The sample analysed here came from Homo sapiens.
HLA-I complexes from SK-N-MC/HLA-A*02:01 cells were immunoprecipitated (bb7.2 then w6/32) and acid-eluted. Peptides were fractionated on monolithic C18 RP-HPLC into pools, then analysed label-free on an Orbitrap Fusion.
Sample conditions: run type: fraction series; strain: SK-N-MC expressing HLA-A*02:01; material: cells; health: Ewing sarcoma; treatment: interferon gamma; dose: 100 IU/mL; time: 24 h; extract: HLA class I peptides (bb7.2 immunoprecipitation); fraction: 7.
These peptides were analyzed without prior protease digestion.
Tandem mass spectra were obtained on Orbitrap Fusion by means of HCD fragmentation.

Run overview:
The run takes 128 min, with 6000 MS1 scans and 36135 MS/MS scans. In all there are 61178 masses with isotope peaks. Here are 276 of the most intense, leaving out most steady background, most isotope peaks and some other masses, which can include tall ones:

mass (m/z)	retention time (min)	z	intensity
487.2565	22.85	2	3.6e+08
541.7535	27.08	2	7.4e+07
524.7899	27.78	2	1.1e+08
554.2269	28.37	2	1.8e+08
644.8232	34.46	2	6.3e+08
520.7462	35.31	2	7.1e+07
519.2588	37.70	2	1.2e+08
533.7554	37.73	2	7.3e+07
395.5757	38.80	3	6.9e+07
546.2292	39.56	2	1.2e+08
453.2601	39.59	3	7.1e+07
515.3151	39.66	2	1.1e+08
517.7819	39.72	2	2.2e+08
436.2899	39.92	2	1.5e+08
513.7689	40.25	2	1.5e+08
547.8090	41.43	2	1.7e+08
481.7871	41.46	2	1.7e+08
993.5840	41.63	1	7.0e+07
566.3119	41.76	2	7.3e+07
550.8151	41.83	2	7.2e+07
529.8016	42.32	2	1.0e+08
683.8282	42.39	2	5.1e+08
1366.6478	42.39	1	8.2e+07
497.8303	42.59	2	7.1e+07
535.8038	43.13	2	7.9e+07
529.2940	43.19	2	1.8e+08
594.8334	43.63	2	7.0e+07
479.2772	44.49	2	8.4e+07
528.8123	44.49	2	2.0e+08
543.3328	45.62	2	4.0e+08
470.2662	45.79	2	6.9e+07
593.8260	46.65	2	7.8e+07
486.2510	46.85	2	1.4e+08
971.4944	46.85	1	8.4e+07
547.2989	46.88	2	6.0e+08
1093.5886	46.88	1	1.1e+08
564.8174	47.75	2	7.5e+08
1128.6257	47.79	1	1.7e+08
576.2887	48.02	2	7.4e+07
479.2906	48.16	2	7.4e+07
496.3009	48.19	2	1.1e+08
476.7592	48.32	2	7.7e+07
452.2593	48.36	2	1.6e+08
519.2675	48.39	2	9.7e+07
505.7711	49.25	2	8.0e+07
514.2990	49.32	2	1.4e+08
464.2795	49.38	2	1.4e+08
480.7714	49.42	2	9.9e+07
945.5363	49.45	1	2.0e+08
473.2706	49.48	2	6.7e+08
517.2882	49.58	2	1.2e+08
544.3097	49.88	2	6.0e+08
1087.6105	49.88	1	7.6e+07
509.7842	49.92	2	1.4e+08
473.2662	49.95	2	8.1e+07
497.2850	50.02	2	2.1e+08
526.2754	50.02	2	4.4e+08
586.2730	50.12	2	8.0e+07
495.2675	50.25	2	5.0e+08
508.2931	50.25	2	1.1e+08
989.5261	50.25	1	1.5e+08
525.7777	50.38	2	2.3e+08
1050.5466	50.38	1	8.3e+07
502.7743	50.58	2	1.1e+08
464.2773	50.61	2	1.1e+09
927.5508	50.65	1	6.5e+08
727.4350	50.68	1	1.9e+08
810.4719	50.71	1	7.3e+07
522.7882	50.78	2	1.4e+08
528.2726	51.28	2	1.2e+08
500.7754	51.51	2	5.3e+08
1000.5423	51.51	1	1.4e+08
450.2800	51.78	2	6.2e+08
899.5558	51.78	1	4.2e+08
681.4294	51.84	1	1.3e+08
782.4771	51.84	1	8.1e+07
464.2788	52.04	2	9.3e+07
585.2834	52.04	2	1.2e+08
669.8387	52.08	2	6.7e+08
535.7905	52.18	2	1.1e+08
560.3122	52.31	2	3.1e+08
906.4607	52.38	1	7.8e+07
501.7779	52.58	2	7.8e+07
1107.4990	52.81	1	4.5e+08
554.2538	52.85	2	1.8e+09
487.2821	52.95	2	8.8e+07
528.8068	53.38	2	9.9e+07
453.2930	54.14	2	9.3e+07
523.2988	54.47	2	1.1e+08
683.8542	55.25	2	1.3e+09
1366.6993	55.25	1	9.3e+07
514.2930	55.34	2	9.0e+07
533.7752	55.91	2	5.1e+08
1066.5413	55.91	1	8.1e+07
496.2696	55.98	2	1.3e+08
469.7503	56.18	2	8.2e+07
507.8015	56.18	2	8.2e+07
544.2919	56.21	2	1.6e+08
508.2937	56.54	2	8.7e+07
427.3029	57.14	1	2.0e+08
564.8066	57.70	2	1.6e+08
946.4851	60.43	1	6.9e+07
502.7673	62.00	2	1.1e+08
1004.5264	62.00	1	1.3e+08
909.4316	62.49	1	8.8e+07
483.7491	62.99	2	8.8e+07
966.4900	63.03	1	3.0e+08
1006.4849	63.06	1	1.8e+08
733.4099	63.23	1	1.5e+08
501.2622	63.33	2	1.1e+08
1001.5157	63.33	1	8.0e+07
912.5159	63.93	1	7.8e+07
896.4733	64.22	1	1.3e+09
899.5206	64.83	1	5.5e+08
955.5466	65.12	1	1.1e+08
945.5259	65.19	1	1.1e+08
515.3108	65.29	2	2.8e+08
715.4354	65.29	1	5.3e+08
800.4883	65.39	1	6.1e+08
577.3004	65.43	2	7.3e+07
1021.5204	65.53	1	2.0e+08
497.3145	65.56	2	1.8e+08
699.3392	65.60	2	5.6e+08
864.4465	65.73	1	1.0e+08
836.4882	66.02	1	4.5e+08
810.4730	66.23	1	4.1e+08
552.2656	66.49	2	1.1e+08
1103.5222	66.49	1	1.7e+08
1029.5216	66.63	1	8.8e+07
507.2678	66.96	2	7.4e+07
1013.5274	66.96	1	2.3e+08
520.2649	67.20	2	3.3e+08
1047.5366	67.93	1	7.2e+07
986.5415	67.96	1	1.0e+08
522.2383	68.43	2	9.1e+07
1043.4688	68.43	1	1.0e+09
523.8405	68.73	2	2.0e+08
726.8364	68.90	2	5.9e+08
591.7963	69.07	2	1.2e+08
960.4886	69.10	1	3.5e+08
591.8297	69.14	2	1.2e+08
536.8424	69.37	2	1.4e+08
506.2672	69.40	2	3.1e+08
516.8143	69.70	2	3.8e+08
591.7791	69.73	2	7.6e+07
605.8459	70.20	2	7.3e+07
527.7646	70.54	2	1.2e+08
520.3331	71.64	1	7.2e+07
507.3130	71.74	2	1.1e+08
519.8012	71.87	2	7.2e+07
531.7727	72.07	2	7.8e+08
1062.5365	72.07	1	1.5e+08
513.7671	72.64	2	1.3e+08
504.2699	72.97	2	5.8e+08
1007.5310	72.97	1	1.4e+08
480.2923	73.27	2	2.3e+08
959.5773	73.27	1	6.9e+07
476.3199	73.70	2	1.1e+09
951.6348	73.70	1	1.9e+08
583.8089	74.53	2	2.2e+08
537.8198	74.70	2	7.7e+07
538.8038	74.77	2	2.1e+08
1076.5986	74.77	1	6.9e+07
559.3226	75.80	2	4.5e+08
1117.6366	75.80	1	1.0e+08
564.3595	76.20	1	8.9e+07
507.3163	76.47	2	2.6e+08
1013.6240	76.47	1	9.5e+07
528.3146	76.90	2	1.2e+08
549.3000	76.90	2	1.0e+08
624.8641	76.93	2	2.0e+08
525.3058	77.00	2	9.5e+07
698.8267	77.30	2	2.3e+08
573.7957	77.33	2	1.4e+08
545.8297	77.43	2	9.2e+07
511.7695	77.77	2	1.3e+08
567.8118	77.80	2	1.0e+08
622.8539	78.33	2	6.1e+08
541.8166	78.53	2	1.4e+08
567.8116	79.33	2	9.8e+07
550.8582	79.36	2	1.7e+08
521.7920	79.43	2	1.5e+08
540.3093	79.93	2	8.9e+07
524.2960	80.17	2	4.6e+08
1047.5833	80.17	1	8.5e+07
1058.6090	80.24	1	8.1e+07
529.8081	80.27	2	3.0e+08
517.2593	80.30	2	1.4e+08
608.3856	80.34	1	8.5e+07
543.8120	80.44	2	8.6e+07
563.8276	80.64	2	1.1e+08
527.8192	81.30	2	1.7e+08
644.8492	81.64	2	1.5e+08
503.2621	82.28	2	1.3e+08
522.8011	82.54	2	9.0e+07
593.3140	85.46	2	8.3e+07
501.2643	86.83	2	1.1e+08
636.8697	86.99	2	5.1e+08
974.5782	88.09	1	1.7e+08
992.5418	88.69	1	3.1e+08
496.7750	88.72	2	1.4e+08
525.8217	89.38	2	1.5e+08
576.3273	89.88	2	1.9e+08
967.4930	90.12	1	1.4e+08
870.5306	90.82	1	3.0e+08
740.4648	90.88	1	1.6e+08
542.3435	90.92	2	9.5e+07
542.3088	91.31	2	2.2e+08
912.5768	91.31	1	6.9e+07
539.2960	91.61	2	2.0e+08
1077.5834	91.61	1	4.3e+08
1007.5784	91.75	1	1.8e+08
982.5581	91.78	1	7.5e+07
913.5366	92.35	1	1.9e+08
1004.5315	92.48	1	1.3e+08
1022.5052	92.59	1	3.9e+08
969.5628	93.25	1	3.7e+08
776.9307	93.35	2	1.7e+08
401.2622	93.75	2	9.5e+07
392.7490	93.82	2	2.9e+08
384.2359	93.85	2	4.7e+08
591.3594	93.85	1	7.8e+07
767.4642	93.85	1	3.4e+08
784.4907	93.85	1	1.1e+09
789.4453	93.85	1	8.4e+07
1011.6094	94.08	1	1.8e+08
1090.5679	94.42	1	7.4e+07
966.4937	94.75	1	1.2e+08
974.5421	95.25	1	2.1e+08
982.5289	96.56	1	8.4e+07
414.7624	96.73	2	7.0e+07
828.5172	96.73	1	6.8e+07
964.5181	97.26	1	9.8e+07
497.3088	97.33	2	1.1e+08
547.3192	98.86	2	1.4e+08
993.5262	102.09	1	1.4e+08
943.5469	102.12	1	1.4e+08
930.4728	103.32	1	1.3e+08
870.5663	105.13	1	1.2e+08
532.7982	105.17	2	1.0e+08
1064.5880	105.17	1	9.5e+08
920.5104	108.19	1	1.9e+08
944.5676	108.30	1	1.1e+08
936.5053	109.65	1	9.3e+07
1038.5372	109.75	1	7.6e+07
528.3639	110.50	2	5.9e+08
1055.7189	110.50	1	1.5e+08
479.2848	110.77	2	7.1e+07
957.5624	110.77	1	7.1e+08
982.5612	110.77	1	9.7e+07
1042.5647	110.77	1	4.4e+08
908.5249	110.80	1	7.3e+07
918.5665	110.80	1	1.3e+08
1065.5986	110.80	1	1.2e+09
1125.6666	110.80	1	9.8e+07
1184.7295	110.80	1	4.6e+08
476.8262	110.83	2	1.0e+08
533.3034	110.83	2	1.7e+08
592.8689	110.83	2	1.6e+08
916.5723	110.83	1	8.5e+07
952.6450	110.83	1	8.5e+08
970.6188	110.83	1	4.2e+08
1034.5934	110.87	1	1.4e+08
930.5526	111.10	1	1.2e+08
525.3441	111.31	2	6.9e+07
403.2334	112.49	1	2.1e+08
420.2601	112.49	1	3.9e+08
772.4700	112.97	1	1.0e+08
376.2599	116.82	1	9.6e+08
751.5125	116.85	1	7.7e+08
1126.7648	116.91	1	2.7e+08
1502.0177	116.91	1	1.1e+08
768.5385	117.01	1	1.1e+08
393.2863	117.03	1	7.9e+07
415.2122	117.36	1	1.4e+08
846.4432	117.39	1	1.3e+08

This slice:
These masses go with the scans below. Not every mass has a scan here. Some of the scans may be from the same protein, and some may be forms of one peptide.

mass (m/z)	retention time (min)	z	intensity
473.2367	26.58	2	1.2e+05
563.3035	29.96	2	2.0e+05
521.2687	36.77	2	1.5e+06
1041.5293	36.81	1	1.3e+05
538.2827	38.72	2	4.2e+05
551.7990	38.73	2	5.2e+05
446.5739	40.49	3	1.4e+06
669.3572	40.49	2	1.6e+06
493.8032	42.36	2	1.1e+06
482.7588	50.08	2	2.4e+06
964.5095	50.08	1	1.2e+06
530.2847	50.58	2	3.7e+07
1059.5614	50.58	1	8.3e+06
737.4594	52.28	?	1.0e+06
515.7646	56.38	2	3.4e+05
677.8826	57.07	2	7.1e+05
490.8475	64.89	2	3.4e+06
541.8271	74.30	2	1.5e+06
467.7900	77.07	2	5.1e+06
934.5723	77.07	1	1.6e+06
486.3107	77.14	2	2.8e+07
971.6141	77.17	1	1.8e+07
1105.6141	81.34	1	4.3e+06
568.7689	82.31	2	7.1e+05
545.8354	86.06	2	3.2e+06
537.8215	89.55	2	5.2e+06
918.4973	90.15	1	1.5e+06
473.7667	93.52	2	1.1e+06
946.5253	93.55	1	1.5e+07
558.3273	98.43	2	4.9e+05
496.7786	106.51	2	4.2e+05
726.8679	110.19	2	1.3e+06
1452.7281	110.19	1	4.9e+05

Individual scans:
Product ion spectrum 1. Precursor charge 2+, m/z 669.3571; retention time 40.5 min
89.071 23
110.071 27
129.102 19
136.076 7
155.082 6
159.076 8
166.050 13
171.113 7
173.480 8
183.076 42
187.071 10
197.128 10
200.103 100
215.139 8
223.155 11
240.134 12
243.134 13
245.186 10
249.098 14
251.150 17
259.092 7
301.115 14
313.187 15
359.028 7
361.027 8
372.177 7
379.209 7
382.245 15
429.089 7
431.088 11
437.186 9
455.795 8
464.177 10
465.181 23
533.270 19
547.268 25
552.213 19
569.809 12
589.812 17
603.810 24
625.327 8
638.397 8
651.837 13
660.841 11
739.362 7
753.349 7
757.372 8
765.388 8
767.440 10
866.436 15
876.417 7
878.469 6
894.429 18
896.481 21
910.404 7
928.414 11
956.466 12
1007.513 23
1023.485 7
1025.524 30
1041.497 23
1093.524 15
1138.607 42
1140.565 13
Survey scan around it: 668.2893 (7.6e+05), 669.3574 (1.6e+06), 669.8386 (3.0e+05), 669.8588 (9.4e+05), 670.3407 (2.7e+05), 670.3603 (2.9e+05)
Peak annotations: 245.186 y2 +LL, 382.245 y3 +H, 638.397 y5 +KQ, 767.440 y6 +E, 896.481 y7 +E, 1025.524 y8 +E, 1138.607 y9 +L, 569.809 y9++, 200.103 b2 +AQ, 313.187 b3 +L, 956.466 b8, 1093.524 b9 +H, 547.268 b9++, 603.810 b10++ +L, 878.469 y7-H2O, 1007.513 y8-H2O, 625.327 y10-NH3++, 183.076 b2-NH3, 660.841 p-NH3++, 215.139 int LE-CO, 223.155 int HL-CO, 243.134 int LE, 251.150 int HL, 259.092 int EE, 372.177 int LEE, 379.209 int QHL, 110.071 imm(H)
Proposed sequence: AQLEEEKQHLL (prob. 0.99)

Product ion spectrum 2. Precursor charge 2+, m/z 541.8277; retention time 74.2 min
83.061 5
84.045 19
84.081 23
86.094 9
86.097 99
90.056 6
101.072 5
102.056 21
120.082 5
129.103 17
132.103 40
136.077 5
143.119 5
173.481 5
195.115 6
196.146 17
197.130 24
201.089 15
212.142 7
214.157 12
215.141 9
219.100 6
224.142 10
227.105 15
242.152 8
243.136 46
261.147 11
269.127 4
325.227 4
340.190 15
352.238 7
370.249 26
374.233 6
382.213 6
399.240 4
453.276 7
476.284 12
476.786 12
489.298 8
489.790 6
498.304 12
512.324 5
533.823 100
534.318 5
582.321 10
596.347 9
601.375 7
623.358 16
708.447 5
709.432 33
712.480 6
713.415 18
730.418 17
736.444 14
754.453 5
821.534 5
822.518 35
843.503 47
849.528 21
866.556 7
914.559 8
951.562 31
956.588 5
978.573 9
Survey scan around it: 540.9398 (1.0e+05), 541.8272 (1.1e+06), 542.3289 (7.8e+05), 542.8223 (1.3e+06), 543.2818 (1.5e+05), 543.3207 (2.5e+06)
Peak annotations: 132.103 y1 +L, 261.147 y2 +E, 374.233 y3 +L, 713.415 y6 +PEI, 370.249 b3 +KIQ, 596.347 b5 +PE, 709.432 b6 +I, 822.518 b7 +L, 951.562 b8 +E, 476.284 b8++, 243.136 y2-H2O, 352.238 b3-H2O, 340.190 int PEI, 453.276 int PEIL, 582.321 int PEILE, 84.045 imm(E-H2O), 84.081 imm(K-NH3), 86.097 imm(L/I), 101.072 imm(Q), 102.056 imm(E), 476.786 b8++ iso1
Proposed sequence: KIQPEILEL (prob. 0.99)
Further peaks fit a co-eluting peptide: QLIERILEA (2+, m/z 542.82): 90.056 y1, 219.100 y2, 242.152 b2, 601.375 y5, 730.418 y6, 843.503 y7, 866.556 b7, 956.588 y8

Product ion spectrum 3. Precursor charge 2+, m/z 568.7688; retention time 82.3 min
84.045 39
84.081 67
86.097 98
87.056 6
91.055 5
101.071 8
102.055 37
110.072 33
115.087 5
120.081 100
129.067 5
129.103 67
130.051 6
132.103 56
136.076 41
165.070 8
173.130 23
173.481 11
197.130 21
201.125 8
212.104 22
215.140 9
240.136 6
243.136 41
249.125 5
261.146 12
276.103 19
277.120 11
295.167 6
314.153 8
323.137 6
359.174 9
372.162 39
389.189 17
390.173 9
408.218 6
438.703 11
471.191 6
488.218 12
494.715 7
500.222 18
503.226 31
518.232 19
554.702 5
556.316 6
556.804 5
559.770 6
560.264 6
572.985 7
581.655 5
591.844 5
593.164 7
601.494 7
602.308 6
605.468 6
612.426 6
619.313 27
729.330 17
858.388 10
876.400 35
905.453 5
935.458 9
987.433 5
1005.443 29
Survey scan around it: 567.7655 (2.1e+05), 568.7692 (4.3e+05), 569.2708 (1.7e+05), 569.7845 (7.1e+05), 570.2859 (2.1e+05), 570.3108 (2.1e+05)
Peak annotations: 132.103 y1 +L, 261.146 y2 +E, 408.218 y3 +F, 619.313 y5 +PN, 243.136 b2 +EL, 390.173 b3 +M(+15.99), 518.232 b4 +Q, 729.330 b6 +PN, 876.400 b7 +F, 1005.443 b8 +E, 372.162 b3-H2O, 500.222 b4-H2O, 858.388 b7-H2O, 987.433 b8-H2O, 102.055 a1, 215.140 a2, 559.770 p-H2O++, 560.264 p-NH3++, 212.104 int PN, 249.125 int FE-CO, 276.103 int M(+15.99)Q, 277.120 int FE, 359.174 int PNF, 389.189 int LM(+15.99)Q, 488.218 int PNFE, 84.045 imm(E-H2O), 86.097 imm(L/I), 87.056 imm(N), 101.071 imm(Q), 120.081 imm(F)
Proposed sequence: ELM(+15.99)QPNFEL (prob. 0.99)

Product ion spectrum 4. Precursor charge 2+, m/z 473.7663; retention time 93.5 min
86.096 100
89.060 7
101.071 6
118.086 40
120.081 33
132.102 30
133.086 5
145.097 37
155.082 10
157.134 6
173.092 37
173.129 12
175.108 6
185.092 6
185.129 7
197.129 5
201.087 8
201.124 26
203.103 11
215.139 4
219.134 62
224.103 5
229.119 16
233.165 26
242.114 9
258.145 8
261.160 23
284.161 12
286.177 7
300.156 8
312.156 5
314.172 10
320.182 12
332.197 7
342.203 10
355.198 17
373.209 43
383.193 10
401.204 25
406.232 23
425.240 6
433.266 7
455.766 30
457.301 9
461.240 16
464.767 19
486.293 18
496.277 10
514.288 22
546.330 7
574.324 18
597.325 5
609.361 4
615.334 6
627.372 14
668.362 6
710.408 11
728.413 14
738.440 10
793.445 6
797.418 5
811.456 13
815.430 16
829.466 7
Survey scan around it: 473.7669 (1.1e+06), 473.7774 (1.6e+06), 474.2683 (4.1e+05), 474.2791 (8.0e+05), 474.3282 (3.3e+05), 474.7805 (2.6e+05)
Peak annotations: 132.102 y1 +L, 219.134 y2 +S, 373.209 y4 +PG, 486.293 y5 +L, 615.334 y6 +E, 261.160 b2 +FL, 332.197 b3 +A, 461.240 b4 +E, 574.324 b5 +L, 815.430 b8 +PGS, 201.124 y2-H2O, 258.145 y3-H2O, 355.198 y4-H2O, 597.325 y6-H2O, 668.362 y7-H2O, 797.418 b8-H2O, 233.165 a2, 546.330 a5, 155.082 int PG, 157.134 int LA-CO, 173.092 int AE-CO, 185.129 int LA, 201.087 int AE, 224.103 int PGS-H2O, 242.114 int PGS, 314.172 int LAE, 86.096 imm(L/I), 120.081 imm(F)
Proposed sequence: FLAELPGSL (prob. 0.99)

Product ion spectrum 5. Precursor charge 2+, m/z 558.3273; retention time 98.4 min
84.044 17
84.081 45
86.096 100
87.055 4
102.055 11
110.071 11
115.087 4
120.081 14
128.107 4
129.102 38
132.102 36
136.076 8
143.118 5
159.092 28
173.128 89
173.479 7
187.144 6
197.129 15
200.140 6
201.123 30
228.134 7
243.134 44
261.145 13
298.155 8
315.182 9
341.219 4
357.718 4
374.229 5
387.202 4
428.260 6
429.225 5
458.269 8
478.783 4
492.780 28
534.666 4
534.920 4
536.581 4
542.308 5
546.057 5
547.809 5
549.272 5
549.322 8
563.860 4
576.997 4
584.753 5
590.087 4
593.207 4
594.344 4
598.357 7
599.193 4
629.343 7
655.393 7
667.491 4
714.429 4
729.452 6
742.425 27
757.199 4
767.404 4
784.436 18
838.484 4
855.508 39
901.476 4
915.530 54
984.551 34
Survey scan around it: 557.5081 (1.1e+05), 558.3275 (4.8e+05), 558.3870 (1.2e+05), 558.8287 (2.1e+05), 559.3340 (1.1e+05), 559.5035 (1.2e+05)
Peak annotations: 132.102 y1 +L, 261.145 y2 +E, 374.229 y3 +L, 729.452 y6 +KNL, 915.530 y7 +W, 458.269 y7++, 201.123 b2 +SI, 387.202 b3 +W, 629.343 b5 +KN, 742.425 b6 +L, 855.508 b7 +L, 428.260 b7++, 984.551 b8 +E, 492.780 b8++, 243.134 y2-H2O, 838.484 b7-NH3, 173.128 a2, 714.429 a6, 549.322 p-H2O++, 200.140 int NL-CO, 228.134 int NL, 315.182 int WK, 341.219 int NLL, 429.225 int WKN, 542.308 int IWKN, 84.044 imm(E-H2O), 84.081 imm(K-NH3), 86.096 imm(L/I), 87.055 imm(N), 102.055 imm(E), 159.092 imm(W)
Proposed sequence: SIWKNLLEL (prob. 0.98)

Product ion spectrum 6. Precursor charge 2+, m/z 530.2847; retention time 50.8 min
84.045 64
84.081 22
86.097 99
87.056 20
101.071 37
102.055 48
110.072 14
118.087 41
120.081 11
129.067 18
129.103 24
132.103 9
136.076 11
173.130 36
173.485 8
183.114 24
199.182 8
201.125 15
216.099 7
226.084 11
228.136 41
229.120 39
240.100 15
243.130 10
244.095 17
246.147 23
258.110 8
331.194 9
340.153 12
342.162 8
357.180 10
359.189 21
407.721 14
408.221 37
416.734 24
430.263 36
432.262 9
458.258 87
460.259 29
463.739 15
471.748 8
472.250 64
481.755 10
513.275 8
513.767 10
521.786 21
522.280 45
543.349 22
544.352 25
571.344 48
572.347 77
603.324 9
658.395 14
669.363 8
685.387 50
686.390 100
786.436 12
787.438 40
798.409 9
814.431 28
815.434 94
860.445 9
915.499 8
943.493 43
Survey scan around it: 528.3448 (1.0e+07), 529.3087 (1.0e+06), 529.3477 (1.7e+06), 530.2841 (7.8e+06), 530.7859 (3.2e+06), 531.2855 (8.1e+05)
Peak annotations: 118.087 y1 +V, 246.147 y2 +Q, 359.189 b3 +RMA, 458.258 b4 +V, 571.344 b5 +L, 685.387 b6 +N, 814.431 b7 +E, 407.721 b7++, 471.748 b8++ +Q, 228.136 y2-H2O, 229.120 y2-NH3, 357.180 y3-H2O, 342.162 b3-NH3, 331.194 a3, 430.263 a4, 543.349 a5, 786.436 a7, 84.045 imm(E-H2O), 86.097 imm(L/I), 87.056 imm(N), 101.071 imm(Q), 102.055 imm(E)
Proposed sequence: RMAVLNEQV (prob. 0.99)

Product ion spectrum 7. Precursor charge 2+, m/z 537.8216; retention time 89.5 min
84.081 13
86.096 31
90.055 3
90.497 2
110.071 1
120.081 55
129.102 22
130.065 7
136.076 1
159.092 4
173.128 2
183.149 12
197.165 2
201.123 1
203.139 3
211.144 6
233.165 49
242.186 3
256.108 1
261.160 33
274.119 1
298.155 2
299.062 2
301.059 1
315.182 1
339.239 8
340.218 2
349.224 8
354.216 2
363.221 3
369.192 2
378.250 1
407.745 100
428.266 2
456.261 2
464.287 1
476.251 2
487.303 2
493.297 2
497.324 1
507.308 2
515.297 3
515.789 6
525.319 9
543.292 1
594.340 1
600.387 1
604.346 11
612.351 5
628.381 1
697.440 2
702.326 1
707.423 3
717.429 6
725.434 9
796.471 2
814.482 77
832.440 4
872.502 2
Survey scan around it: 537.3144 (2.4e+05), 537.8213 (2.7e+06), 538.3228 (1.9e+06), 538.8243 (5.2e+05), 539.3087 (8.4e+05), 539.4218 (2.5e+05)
Peak annotations: 90.055 y1 +A, 203.139 y2 +L, 476.251 y4 +WS, 604.346 y5 +K, 717.429 y6 +L, 814.482 y7 +P, 407.745 y7++, 464.287 y8++ +L, 261.160 b2 +FL, 872.502 b7, 493.297 b8++ +L, 796.471 y7-H2O, 233.165 a2, 173.128 int SL-CO, 183.149 int LP-CO, 201.123 int SL, 211.144 int LP, 242.186 int LK, 256.108 int WS-H2O, 274.119 int WS, 315.182 int KW, 339.239 int PLK, 428.266 int LKW, 515.297 int LKWS, 525.319 int PLKW, 612.351 int PLKWS, 725.434 int PLKWSL, 84.081 imm(K-NH3), 86.096 imm(L/I), 120.081 imm(F), 159.092 imm(W)
Proposed sequence: FLPLKWSLA (prob. 0.99)

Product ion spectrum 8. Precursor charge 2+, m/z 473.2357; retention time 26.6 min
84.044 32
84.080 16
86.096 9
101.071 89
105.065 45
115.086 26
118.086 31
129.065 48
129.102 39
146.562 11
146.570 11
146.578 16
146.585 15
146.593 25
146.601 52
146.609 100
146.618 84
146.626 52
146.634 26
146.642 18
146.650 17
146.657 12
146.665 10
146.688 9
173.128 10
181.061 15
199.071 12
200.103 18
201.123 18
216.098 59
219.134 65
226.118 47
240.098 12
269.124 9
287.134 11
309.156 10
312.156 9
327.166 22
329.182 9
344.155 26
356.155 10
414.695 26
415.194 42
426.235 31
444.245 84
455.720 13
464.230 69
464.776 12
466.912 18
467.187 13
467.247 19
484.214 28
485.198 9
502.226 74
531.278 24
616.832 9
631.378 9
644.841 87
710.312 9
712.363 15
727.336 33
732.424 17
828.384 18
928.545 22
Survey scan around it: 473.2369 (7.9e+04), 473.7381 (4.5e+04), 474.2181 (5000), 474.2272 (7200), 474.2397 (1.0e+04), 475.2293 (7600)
Peak annotations: 118.086 y1 +V, 219.134 y2 +T, 444.245 y4 +PQ, 531.278 y5 +S, 216.098 b2 +SQ, 344.155 b3 +Q, 415.194 b4 +A, 502.226 b5 +S, 727.336 b7 +PQ, 828.384 b8 +T, 201.123 y2-H2O, 329.182 y3-H2O, 426.235 y4-H2O, 712.363 y7-H2O, 199.071 b2-NH3, 484.214 b5-H2O, 485.198 b5-NH3, 710.312 b7-NH3, 464.230 p-H2O++, 269.124 int QAS-H2O, 287.134 int QAS, 309.156 int PQT-H2O, 327.166 int PQT, 84.044 imm(Q-NH3), 101.071 imm(Q)
Proposed sequence: SQQASPQTV (prob. 0.99)

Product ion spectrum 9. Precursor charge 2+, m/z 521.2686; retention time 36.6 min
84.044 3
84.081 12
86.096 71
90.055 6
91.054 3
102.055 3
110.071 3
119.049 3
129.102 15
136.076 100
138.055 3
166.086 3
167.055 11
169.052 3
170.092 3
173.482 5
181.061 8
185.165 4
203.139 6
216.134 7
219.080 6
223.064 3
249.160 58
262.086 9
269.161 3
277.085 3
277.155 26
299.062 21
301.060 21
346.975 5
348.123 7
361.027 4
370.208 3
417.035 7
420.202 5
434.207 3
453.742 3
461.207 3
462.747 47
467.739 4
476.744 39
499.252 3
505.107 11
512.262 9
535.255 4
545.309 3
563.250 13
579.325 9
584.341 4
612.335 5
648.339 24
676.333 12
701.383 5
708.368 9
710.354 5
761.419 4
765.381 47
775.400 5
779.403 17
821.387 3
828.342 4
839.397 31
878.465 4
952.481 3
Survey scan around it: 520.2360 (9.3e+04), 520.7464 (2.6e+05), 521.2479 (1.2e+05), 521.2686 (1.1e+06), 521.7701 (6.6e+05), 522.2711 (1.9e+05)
Peak annotations: 90.055 y1 +A, 203.139 y2 +I, 765.381 y7, 878.465 y8 +L, 277.155 b2 +YL, 710.354 b6, 839.397 b7 +E, 420.202 b7++, 952.481 b8 +I, 476.744 b8++, 461.207 y4-H2O, 701.383 y7-CH4SO, 545.309 b5-H2O, 775.400 b7-CH4SO, 821.387 b7-H2O, 467.739 b8-H2O++, 249.160 a2, 512.262 p-H2O++, 216.134 int SK, 219.080 int AM(+15.99), 277.085 int M(+15.99)E, 348.123 int AM(+15.99)E, 434.207 int SKAM(+15.99), 84.044 imm(E-H2O), 84.081 imm(K-NH3), 86.096 imm(L/I), 102.055 imm(E), 136.076 imm(Y)
Proposed sequence: YLSKAM(+15.99)EIA (prob. 0.99)

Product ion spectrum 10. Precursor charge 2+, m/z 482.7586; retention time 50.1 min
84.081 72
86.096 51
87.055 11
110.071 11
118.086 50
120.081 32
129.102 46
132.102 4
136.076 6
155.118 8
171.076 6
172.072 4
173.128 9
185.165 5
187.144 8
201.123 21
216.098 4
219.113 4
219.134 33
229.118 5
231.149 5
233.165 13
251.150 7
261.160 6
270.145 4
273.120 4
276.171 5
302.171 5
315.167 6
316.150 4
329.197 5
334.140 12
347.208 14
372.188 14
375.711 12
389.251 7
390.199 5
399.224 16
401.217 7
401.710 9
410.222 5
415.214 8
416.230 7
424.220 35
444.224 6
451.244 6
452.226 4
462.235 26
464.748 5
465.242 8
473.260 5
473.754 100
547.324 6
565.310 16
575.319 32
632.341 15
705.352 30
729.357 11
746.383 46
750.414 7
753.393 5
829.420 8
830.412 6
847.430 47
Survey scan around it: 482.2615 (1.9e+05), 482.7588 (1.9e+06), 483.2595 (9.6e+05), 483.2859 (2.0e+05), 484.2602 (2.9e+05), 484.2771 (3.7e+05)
Peak annotations: 118.086 y1 +V, 219.134 y2 +T, 390.199 y4 +GN, 276.171 b2 +KF, 347.208 b3 +A, 462.235 b4 +D, 575.319 b5 +I, 632.341 b6 +G, 746.383 b7 +N, 847.430 b8 +T, 424.220 b8++, 201.123 y2-H2O, 315.167 y3-H2O, 316.150 y3-NH3, 372.188 y4-H2O, 329.197 b3-H2O, 444.224 b4-H2O, 729.357 b7-NH3, 829.420 b8-H2O, 830.412 b8-NH3, 415.214 b8-H2O++, 547.324 a5, 473.754 p-H2O++, 172.072 int GN, 216.098 int NT, 219.113 int FA, 229.118 int DI, 273.120 int GNT, 334.140 int FAD, 84.081 imm(K-NH3), 86.096 imm(L/I), 87.055 imm(N), 120.081 imm(F)
Proposed sequence: KFADIGNTV (prob. 0.99)

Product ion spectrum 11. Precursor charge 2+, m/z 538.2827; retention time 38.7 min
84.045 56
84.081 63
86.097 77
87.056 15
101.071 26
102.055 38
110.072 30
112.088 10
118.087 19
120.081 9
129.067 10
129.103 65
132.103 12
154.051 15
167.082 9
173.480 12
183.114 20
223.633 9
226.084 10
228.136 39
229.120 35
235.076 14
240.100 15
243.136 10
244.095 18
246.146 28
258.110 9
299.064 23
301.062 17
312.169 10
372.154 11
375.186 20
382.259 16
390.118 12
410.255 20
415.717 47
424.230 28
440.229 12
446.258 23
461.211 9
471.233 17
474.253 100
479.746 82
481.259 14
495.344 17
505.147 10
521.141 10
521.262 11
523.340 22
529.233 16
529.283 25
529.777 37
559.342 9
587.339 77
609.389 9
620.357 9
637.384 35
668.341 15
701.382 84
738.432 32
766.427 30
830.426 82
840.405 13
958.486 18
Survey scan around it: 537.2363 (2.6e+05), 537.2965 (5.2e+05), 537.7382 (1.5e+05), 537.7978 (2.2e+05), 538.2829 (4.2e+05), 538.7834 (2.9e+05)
Against scan 6, this peptide measures about 16.00 Da heavier. The peaks in common include scan 6's y1 and y2. Shifted by that mass: that scan's b3 to 375.186, b4 to 474.253, b5 to 587.339, b6 to 701.382, b7 to 830.426.
Peak annotations: 118.087 y1 +V, 246.146 y2 +Q, 375.186 b3 +RM(+15.99)A, 474.253 b4 +V, 587.339 b5 +L, 701.382 b6 +N, 830.426 b7 +E, 415.717 b7++, 958.486 b8 +Q, 479.746 b8++, 228.136 y2-H2O, 229.120 y2-NH3, 410.255 b4-CH4SO, 523.340 b5-CH4SO, 637.384 b6-CH4SO, 766.427 b7-CH4SO, 471.233 b8-NH3++, 446.258 a4, 559.342 a5, 529.283 p-H2O++, 529.777 p-NH3++, 226.084 int NE-H2O, 240.100 int EQ-H2O, 244.095 int NE, 258.110 int EQ, 372.154 int NEQ, 84.045 imm(E-H2O), 86.097 imm(L/I), 87.056 imm(N), 101.071 imm(Q), 102.055 imm(E), 112.088 imm(R-NH3)
Proposed sequence: RM(+15.99)AVLNEQV (prob. 0.99)

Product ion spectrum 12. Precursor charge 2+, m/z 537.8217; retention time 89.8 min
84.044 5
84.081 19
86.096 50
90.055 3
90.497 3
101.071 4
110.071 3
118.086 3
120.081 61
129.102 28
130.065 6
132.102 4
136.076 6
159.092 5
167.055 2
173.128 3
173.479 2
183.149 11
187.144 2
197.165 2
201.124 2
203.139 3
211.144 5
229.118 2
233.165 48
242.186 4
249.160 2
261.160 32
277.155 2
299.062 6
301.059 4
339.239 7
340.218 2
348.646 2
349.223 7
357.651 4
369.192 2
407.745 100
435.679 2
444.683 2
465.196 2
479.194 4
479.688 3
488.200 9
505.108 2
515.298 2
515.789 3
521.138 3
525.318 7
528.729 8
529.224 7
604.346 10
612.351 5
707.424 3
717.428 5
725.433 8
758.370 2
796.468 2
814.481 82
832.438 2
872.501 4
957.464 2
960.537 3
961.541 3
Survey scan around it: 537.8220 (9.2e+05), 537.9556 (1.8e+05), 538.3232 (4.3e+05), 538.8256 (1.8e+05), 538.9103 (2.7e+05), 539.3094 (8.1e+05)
Same precursor as scan 7 and at about the same time. The peaks in common include scan 7's b2, b7, y1, y2, y5, y6, y7 and y7++.
Peak annotations: 90.055 y1 +A, 203.139 y2 +L, 604.346 y5 +KWS, 717.428 y6 +L, 814.481 y7 +P, 407.745 y7++, 261.160 b2 +FL, 872.501 b7, 796.468 y7-H2O, 233.165 a2, 173.128 int SL-CO, 183.149 int LP-CO, 201.124 int SL, 211.144 int LP, 242.186 int LK, 339.239 int PLK, 515.298 int LKWS, 525.318 int PLKW, 612.351 int PLKWS, 725.433 int PLKWSL, 84.081 imm(K-NH3), 86.096 imm(L/I), 120.081 imm(F), 159.092 imm(W)
Proposed sequence: FLPLKWSLA (prob. 0.98)

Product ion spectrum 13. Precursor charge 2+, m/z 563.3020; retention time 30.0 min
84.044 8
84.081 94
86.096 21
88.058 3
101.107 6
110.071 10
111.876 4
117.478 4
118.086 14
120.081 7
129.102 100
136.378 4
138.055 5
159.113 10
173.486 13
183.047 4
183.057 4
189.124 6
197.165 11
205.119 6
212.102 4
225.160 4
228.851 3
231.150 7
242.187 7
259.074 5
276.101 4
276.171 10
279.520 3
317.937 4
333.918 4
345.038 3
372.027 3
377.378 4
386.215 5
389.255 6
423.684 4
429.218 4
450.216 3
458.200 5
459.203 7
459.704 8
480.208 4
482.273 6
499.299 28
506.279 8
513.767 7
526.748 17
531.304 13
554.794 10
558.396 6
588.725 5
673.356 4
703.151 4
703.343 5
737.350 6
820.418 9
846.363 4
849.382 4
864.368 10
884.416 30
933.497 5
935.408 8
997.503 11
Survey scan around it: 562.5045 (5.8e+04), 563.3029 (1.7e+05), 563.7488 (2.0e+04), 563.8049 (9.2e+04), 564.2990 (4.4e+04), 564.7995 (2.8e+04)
Peak annotations: 118.086 y1 +V, 205.119 y2 +S, 480.208 y4 +M(+15.99)Q, 737.350 y6 +KE, 884.416 y7 +F, 997.503 y8 +I, 242.187 b2 +KI, 389.255 b3 +F, 673.356 y6-CH4SO, 820.418 y7-CH4SO, 225.160 b2-NH3, 101.107 a1, 531.304 p-CH4SO++, 554.794 p-NH3++, 84.044 imm(E-H2O), 84.081 imm(K-NH3), 86.096 imm(L/I), 120.081 imm(F)
Proposed sequence: KIFKEM(+15.99)QSV (prob. 0.95)

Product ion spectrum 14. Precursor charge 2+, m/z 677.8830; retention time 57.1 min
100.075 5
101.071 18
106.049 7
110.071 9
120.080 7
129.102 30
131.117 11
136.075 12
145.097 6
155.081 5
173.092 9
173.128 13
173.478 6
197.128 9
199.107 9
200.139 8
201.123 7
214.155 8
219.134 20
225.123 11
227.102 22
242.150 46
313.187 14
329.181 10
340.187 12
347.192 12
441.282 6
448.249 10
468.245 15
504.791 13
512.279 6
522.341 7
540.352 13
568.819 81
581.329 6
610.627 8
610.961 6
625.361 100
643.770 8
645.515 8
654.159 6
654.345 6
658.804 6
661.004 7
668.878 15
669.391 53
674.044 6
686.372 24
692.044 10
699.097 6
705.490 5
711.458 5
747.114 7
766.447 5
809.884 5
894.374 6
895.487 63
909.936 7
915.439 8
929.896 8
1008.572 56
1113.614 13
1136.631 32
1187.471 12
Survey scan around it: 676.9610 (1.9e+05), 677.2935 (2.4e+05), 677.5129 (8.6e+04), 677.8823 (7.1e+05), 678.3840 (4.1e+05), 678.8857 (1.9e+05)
Peak annotations: 106.049 y1 +S, 219.134 y2 +L, 347.192 y3 +Q, 686.372 y6 +PEI, 1113.614 y10, 242.150 b2 +IQ, 313.187 b3 +A, 441.282 b4 +K, 540.352 b5 +V, 669.391 b6 +E, 766.447 b7 +P, 895.487 b8 +E, 448.249 b8++, 1008.572 b9 +I, 504.791 b9++, 1136.631 b10 +Q, 568.819 b10++, 625.361 b11++ +L, 201.123 y2-H2O, 329.181 y3-H2O, 225.123 b2-NH3, 522.341 b5-H2O, 214.155 a2, 668.878 p-H2O++, 199.107 int EP-CO, 200.139 int AK, 227.102 int EP, 340.187 int PEI, 468.245 int PEIQ, 581.329 int PEIQL, 101.071 imm(Q)
Proposed sequence: IQAKVEPEIQLS (prob. 0.99)

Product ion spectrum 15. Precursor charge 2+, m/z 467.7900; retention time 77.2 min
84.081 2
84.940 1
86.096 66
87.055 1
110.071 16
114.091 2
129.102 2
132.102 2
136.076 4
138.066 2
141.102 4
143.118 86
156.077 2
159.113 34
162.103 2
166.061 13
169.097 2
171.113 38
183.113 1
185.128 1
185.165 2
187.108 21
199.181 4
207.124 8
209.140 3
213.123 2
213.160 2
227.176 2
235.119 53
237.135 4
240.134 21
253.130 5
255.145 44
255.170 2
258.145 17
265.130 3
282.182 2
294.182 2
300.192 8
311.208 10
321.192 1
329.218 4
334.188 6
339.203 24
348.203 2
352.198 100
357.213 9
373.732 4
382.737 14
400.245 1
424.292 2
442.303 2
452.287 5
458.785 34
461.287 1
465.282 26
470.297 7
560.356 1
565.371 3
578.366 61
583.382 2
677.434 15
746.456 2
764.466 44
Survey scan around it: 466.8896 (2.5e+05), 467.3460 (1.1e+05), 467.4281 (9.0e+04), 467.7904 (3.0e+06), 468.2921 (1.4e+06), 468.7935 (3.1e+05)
Peak annotations: 255.145 y2 +HV, 352.198 y3 +P, 465.282 y4 +I, 578.366 y5 +I, 677.434 y6 +V, 764.466 y7 +S, 382.737 y7++, 171.113 b2 +GL, 258.145 b3 +S, 357.213 b4 +V, 470.297 b5 +I, 583.382 b6 +I, 237.135 y2-H2O, 334.188 y3-H2O, 746.456 y7-H2O, 373.732 y7-H2O++, 240.134 b3-H2O, 339.203 b4-H2O, 452.287 b5-H2O, 565.371 b6-H2O, 400.245 b8-H2O++, 143.118 a2, 329.218 a4, 442.303 a5, 458.785 p-H2O++, 159.113 int SV-CO, 169.097 int SV-H2O, 185.165 int VI-CO, 187.108 int SV, 199.181 int II-CO, 207.124 int PH-CO, 213.160 int VI, 227.176 int II, 235.119 int PH, 282.182 int LSV-H2O, 300.192 int LSV, 348.203 int IPH, 461.287 int IIPH, 86.096 imm(L/I), 110.071 imm(H)
Proposed sequence: GLSVIIPHV (prob. 0.99)

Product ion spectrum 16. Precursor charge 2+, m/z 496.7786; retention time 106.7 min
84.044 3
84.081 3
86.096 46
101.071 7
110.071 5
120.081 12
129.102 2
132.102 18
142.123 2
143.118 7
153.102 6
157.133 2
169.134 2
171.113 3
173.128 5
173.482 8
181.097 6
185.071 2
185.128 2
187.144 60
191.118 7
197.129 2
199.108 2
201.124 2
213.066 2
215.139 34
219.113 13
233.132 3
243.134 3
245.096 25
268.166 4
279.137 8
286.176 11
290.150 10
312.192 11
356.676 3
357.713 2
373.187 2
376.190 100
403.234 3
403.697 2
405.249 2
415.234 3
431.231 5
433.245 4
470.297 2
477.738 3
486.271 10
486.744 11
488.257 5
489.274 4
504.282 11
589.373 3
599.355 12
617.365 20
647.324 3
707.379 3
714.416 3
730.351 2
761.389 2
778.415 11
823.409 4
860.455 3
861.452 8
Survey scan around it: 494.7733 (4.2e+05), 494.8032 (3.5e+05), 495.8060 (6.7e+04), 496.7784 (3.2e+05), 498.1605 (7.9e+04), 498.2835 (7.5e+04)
Peak annotations: 132.102 y1 +I, 279.137 y2 +M(+15.99), 376.190 y3 +P, 489.274 y4 +I, 707.379 y6 +FA, 778.415 y7 +A, 215.139 b2 +TL, 286.176 b3 +A, 433.245 b4 +F, 504.282 b5 +A, 617.365 b6 +I, 714.416 b7 +P, 861.452 b8 +M(+15.99), 312.192 y3-CH4SO, 197.129 b2-H2O, 268.166 b3-H2O, 415.234 b4-H2O, 486.271 b5-H2O, 599.355 b6-H2O, 187.144 a2, 405.249 a4, 589.373 a6, 157.133 int LA-CO, 185.128 int LA, 191.118 int AF-CO, 219.113 int AF, 245.096 int PM(+15.99), 290.150 int AFA, 403.234 int LAFA, 86.096 imm(L/I), 120.081 imm(F)
Proposed sequence: TLAFAIPM(+15.99)I (prob. 0.99)

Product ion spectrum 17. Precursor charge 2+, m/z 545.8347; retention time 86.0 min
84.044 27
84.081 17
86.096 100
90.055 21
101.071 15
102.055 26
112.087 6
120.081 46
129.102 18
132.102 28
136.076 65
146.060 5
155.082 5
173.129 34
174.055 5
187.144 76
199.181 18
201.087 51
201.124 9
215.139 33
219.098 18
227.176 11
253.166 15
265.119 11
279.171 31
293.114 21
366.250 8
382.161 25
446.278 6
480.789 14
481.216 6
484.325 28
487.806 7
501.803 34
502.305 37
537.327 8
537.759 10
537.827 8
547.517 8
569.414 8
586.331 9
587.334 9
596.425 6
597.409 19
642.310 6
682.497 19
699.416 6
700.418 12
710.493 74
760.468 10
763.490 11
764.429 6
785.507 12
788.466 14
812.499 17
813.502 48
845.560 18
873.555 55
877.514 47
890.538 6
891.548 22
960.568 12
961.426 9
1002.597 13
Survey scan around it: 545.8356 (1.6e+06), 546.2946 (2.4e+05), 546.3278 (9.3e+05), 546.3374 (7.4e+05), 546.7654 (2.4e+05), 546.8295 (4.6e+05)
Peak annotations: 132.102 y1 +L, 279.171 y2 +F, 215.139 b2 +TL, 586.331 b5 +RNT, 699.416 b6 +I, 812.499 b7 +L, 187.144 a2, 537.327 p-NH3++, 86.096 imm(L/I), 112.087 imm(R-NH3), 120.081 imm(F), 537.827 p-NH3++ iso1
Proposed sequence: TLRNTILFL (prob. 0.75); else something else (prob. 0.25)
Further peaks fit a co-eluting peptide: TLLRLLYEA (2+, m/z 546.33): 90.055 y1, 219.098 y2, 382.161 y3, 484.325 b4, 597.409 b5, 710.493 b6, 764.429 y6, 873.555 b7, 877.514 y7, 1002.597 b8

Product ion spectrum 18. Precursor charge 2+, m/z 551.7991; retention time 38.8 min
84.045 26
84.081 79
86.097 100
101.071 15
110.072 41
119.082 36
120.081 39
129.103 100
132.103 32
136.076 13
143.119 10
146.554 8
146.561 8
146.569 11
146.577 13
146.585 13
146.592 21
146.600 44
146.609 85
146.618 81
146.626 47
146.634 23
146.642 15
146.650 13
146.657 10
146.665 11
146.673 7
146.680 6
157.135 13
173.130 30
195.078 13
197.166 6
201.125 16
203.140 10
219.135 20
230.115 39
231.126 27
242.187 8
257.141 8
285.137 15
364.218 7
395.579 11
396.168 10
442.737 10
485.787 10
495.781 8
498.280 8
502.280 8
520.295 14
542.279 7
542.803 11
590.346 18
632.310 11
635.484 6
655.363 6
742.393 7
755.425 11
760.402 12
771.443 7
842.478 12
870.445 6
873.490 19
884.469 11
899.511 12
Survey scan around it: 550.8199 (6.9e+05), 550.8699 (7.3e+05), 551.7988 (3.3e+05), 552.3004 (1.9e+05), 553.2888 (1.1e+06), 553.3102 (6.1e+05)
Peak annotations: 132.103 y1 +L, 219.135 y2 +S, 632.310 y5 +HFE, 760.402 y6 +K, 873.490 y7 +I, 230.115 b2 +TQ, 755.425 b6, 884.469 b7 +E, 442.737 b7++, 201.125 y2-H2O, 742.393 y6-H2O, 590.346 b5-H2O, 542.279 int KHFE, 84.045 imm(E-H2O), 84.081 imm(K-NH3), 86.097 imm(L/I), 101.071 imm(Q), 110.072 imm(H), 120.081 imm(F)
Proposed sequence: TQIKHFESL (prob. 0.99)

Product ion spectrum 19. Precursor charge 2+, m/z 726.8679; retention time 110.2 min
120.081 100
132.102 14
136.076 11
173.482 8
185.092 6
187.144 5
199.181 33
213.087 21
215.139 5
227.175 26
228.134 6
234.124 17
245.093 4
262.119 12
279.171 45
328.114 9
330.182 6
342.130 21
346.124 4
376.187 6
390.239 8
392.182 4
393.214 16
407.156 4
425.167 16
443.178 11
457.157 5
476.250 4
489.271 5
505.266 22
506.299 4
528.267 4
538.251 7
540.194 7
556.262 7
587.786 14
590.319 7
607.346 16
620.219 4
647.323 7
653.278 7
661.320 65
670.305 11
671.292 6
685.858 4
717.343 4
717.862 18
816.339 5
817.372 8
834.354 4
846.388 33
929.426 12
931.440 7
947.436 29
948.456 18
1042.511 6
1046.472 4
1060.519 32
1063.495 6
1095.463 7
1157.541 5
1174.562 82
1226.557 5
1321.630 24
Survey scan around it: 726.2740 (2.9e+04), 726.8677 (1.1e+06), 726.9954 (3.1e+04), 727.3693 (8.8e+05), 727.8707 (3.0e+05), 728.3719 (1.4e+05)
Peak annotations: 132.102 y1 +I, 279.171 y2 +F, 393.214 y3 +N, 506.299 y4 +L, 607.346 y5 +T, 1063.495 y9, 1226.557 y10 +Y, 227.175 b2 +IL, 390.239 b3 +Y, 505.266 b4 +D, 717.343 b6 +PD, 846.388 b7 +E, 947.436 b8 +T, 1060.519 b9 +L, 1174.562 b10 +N, 1321.630 b11 +F, 376.187 y3-NH3, 489.271 y4-NH3, 590.319 y5-NH3, 931.440 y8-NH3, 1046.472 y9-NH3, 929.426 b8-H2O, 1042.511 b9-H2O, 1157.541 b10-NH3, 199.181 a2, 717.862 p-H2O++, 185.092 int DP-CO, 187.144 int TL-CO, 213.087 int DP, 215.139 int TL, 228.134 int LN, 234.124 int NF-CO, 262.119 int NF, 328.114 int DPD, 342.130 int PDE, 346.124 int DET, 392.182 int LYD, 443.178 int PDET, 457.157 int DPDE, 476.250 int TLNF, 556.262 int PDETL, 670.305 int PDETLN, 120.081 imm(F), 136.076 imm(Y)
Proposed sequence: ILYDPDETLNFI (prob. 0.99)

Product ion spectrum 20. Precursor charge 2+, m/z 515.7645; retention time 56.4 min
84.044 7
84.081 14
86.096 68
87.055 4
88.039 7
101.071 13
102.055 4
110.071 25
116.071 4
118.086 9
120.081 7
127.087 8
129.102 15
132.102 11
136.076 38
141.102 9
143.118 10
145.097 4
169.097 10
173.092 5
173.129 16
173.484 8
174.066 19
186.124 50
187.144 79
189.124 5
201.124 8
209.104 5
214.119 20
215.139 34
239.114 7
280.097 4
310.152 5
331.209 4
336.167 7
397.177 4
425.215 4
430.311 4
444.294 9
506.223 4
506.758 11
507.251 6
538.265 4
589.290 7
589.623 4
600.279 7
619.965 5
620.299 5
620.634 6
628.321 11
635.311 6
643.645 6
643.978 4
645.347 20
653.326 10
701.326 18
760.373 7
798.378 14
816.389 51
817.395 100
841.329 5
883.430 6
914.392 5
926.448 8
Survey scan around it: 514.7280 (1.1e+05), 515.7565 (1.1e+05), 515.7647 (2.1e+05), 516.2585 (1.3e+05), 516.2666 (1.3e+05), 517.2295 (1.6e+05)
Peak annotations: 116.071 y1 +P, 425.215 y4 +AHT, 653.326 y6 +DI, 816.389 y7 +Y, 215.139 b2 +TL, 336.167 y3-H2O, 635.311 y6-H2O, 798.378 y7-H2O, 187.144 a2, 506.758 p-H2O++, 507.251 p-NH3++, 310.152 int AHT, 86.096 imm(L/I), 88.039 imm(D), 110.071 imm(H), 136.076 imm(Y)
Proposed sequence: TLYDIAHTP (prob. 0.99)

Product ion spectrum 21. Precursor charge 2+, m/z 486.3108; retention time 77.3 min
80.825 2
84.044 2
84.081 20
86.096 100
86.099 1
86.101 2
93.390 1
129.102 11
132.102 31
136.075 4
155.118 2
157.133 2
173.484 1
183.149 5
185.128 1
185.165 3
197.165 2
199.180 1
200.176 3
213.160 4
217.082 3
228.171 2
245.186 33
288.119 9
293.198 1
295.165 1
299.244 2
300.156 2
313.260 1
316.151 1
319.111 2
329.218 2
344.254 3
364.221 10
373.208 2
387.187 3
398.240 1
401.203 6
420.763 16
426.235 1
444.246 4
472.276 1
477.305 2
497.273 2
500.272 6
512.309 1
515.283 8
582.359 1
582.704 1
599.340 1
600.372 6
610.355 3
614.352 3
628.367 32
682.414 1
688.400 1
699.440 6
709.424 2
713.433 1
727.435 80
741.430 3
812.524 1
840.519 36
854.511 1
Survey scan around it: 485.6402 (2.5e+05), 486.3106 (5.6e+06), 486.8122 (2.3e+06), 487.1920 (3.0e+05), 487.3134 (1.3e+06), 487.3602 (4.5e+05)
Peak annotations: 132.102 y1 +L, 245.186 y2 +L, 344.254 y3 +V, 228.171 b2 +KV, 329.218 b3 +T, 444.246 b4 +D, 515.283 b5 +A, 628.367 b6 +I, 727.435 b7 +V, 364.221 b7++, 840.519 b8 +L, 420.763 b8++, 426.235 b4-H2O, 497.273 b5-H2O, 610.355 b6-H2O, 709.424 b7-H2O, 200.176 a2, 600.372 a6, 699.440 a7, 812.524 a8, 477.305 p-H2O++, 157.133 int AI-CO, 185.128 int AI, 185.165 int IV-CO, 213.160 int IV, 217.082 int TD, 288.119 int TDA, 300.156 int DAI, 316.151 int VTD, 387.187 int VTDA, 401.203 int TDAI, 84.081 imm(K-NH3), 86.096 imm(L/I)
Proposed sequence: KVTDAIVLL (prob. 0.99)

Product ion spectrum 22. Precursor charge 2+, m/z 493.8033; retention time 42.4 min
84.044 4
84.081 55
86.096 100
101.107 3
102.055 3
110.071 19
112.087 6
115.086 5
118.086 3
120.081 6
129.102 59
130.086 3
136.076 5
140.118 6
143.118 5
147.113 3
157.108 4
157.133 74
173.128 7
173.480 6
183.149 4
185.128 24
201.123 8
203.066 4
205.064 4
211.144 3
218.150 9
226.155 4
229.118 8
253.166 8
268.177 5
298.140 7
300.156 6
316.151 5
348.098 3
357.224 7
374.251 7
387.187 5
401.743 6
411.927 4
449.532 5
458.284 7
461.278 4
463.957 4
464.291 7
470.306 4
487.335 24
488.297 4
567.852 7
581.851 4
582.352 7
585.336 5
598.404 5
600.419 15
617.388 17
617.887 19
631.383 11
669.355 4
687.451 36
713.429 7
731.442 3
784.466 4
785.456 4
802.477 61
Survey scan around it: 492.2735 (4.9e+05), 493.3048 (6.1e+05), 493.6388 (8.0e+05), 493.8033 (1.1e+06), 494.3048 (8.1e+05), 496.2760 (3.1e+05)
Peak annotations: 218.150 y2 +KA, 374.251 y3 +R, 487.335 y4 +I, 600.419 y5 +I, 687.451 y6 +S, 802.477 y7 +D, 401.743 y7++, 458.284 y8++ +L, 185.128 b2 +AL, 300.156 b3 +D, 387.187 b4 +S, 201.123 y2-NH3, 357.224 y3-NH3, 470.306 y4-NH3, 784.466 y7-H2O, 785.456 y7-NH3, 157.133 a2, 203.066 int DS, 229.118 int LD, 298.140 int LDS-H2O, 316.151 int LDS, 84.081 imm(K-NH3), 86.096 imm(L/I), 101.107 imm(K), 112.087 imm(R-NH3)
Proposed sequence: ALDSIIRKA (prob. 0.99)

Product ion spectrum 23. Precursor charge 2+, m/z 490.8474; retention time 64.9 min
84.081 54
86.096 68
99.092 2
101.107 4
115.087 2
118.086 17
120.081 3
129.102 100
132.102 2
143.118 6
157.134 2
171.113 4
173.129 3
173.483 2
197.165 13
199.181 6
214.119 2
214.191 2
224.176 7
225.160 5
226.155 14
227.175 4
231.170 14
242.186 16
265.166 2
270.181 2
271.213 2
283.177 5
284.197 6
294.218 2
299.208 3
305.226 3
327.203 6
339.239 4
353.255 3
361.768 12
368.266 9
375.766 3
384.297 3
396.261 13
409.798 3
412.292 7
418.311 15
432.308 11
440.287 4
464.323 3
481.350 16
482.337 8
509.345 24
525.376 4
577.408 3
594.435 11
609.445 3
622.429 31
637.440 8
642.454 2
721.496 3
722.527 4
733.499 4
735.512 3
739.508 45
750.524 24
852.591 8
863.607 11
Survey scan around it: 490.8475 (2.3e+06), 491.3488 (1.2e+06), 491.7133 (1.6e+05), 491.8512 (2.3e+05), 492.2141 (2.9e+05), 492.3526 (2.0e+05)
Peak annotations: 118.086 y1 +V, 231.170 y2 +L, 642.454 y6, 739.508 y7 +P, 852.591 y8 +L, 242.186 b2 +KL, 339.239 b3 +P, 637.440 b6 +KGI, 750.524 b7 +L, 375.766 b7++, 863.607 b8 +L, 432.308 b8++, 224.176 b2-H2O, 225.160 b2-NH3, 733.499 b7-NH3, 101.107 a1, 214.191 a2, 609.445 a6, 722.527 a7, 482.337 p-NH3++, 283.177 int PKG, 284.197 int GIL, 299.208 int KGI, 396.261 int LPKG, 412.292 int KGIL, 509.345 int PKGIL, 622.429 int PKGILL, 84.081 imm(K-NH3), 86.096 imm(L/I)
Proposed sequence: KLPKGILLV (prob. 0.95)

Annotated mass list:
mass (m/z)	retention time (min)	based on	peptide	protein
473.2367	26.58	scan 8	SQQASPQTV	EP400
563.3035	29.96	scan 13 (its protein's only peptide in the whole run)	KIFKEM(+15.99)QSV	C12orf60 (rests on one peptide)
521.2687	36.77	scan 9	YLSKAM(+15.99)EIA	RIOK1
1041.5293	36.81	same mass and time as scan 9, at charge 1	YLSKAM(+15.99)EIA	RIOK1
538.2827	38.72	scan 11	RM(+15.99)AVLNEQV	NASP
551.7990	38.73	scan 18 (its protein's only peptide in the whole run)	TQIKHFESL	LUZP1 (rests on one peptide)
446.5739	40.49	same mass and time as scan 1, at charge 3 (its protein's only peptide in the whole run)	AQLEEEKQHLL	KLC2 (rests on one peptide)
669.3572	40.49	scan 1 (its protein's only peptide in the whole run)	AQLEEEKQHLL	KLC2 (rests on one peptide)
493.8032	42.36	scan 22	ALDSIIRKA	MAP3K5
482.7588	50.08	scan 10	KFADIGNTV	UMPS
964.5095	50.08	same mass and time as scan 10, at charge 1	KFADIGNTV	UMPS
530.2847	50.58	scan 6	RMAVLNEQV	NASP
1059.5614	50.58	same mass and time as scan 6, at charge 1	RMAVLNEQV	NASP
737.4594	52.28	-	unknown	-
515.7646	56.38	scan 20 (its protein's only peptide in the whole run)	TLYDIAHTP	MDH2 (rests on one peptide)
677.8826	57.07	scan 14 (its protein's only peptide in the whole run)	IQAKVEPEIQLS	DHRS13 (rests on one peptide)
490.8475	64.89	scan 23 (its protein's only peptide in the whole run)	KLPKGILLV	YME1L1 (rests on one peptide)
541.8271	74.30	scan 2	KIQPEILEL	ELMO2 (or a close relative)
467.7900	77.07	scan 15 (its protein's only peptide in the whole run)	GLSVIIPHV	LRRC14 (rests on one peptide)
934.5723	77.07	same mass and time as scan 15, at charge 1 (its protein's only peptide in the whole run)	GLSVIIPHV	LRRC14 (rests on one peptide)
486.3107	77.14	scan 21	KVTDAIVLL	UMPS
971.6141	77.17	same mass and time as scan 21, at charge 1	KVTDAIVLL	UMPS
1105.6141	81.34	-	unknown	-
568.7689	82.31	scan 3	ELM(+15.99)QPNFEL	MAP3K5
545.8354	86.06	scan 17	TLRNTILFL (uncertain)	-
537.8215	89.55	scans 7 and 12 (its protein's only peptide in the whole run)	FLPLKWSLA	ERAP1 (rests on one peptide)
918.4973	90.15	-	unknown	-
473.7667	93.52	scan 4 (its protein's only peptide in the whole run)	FLAELPGSL	PLAGL2 (rests on one peptide)
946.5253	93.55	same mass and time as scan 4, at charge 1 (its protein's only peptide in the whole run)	FLAELPGSL	PLAGL2 (rests on one peptide)
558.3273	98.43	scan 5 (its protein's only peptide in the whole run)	SIWKNLLEL	THUMPD2 (rests on one peptide)
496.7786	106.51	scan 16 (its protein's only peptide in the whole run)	TLAFAIPM(+15.99)I	DDX24 (rests on one peptide)
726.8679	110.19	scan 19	ILYDPDETLNFI	ELMO2
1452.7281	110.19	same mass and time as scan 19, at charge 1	ILYDPDETLNFI	ELMO2

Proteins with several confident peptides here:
- Scans 2 and 19: 2 peptides of Engulfment and cell motility protein 2 (ELMO2, Q96JJ3). These scans cover residues 532-540 and 637-648 of its 720 residues. 1 of the peptides could also come from a close relative.
- Scans 3 and 22: 2 peptides of Mitogen-activated protein kinase kinase kinase 5 (MAP3K5, Q99683). These scans cover residues 236-244 and 1154-1162 of its 1374 residues.
- Scans 10 and 21: 2 peptides of Uridine 5'-monophosphate synthase (UMPS, P11172). These scans cover residues 145-153 and 314-322 of its 480 residues.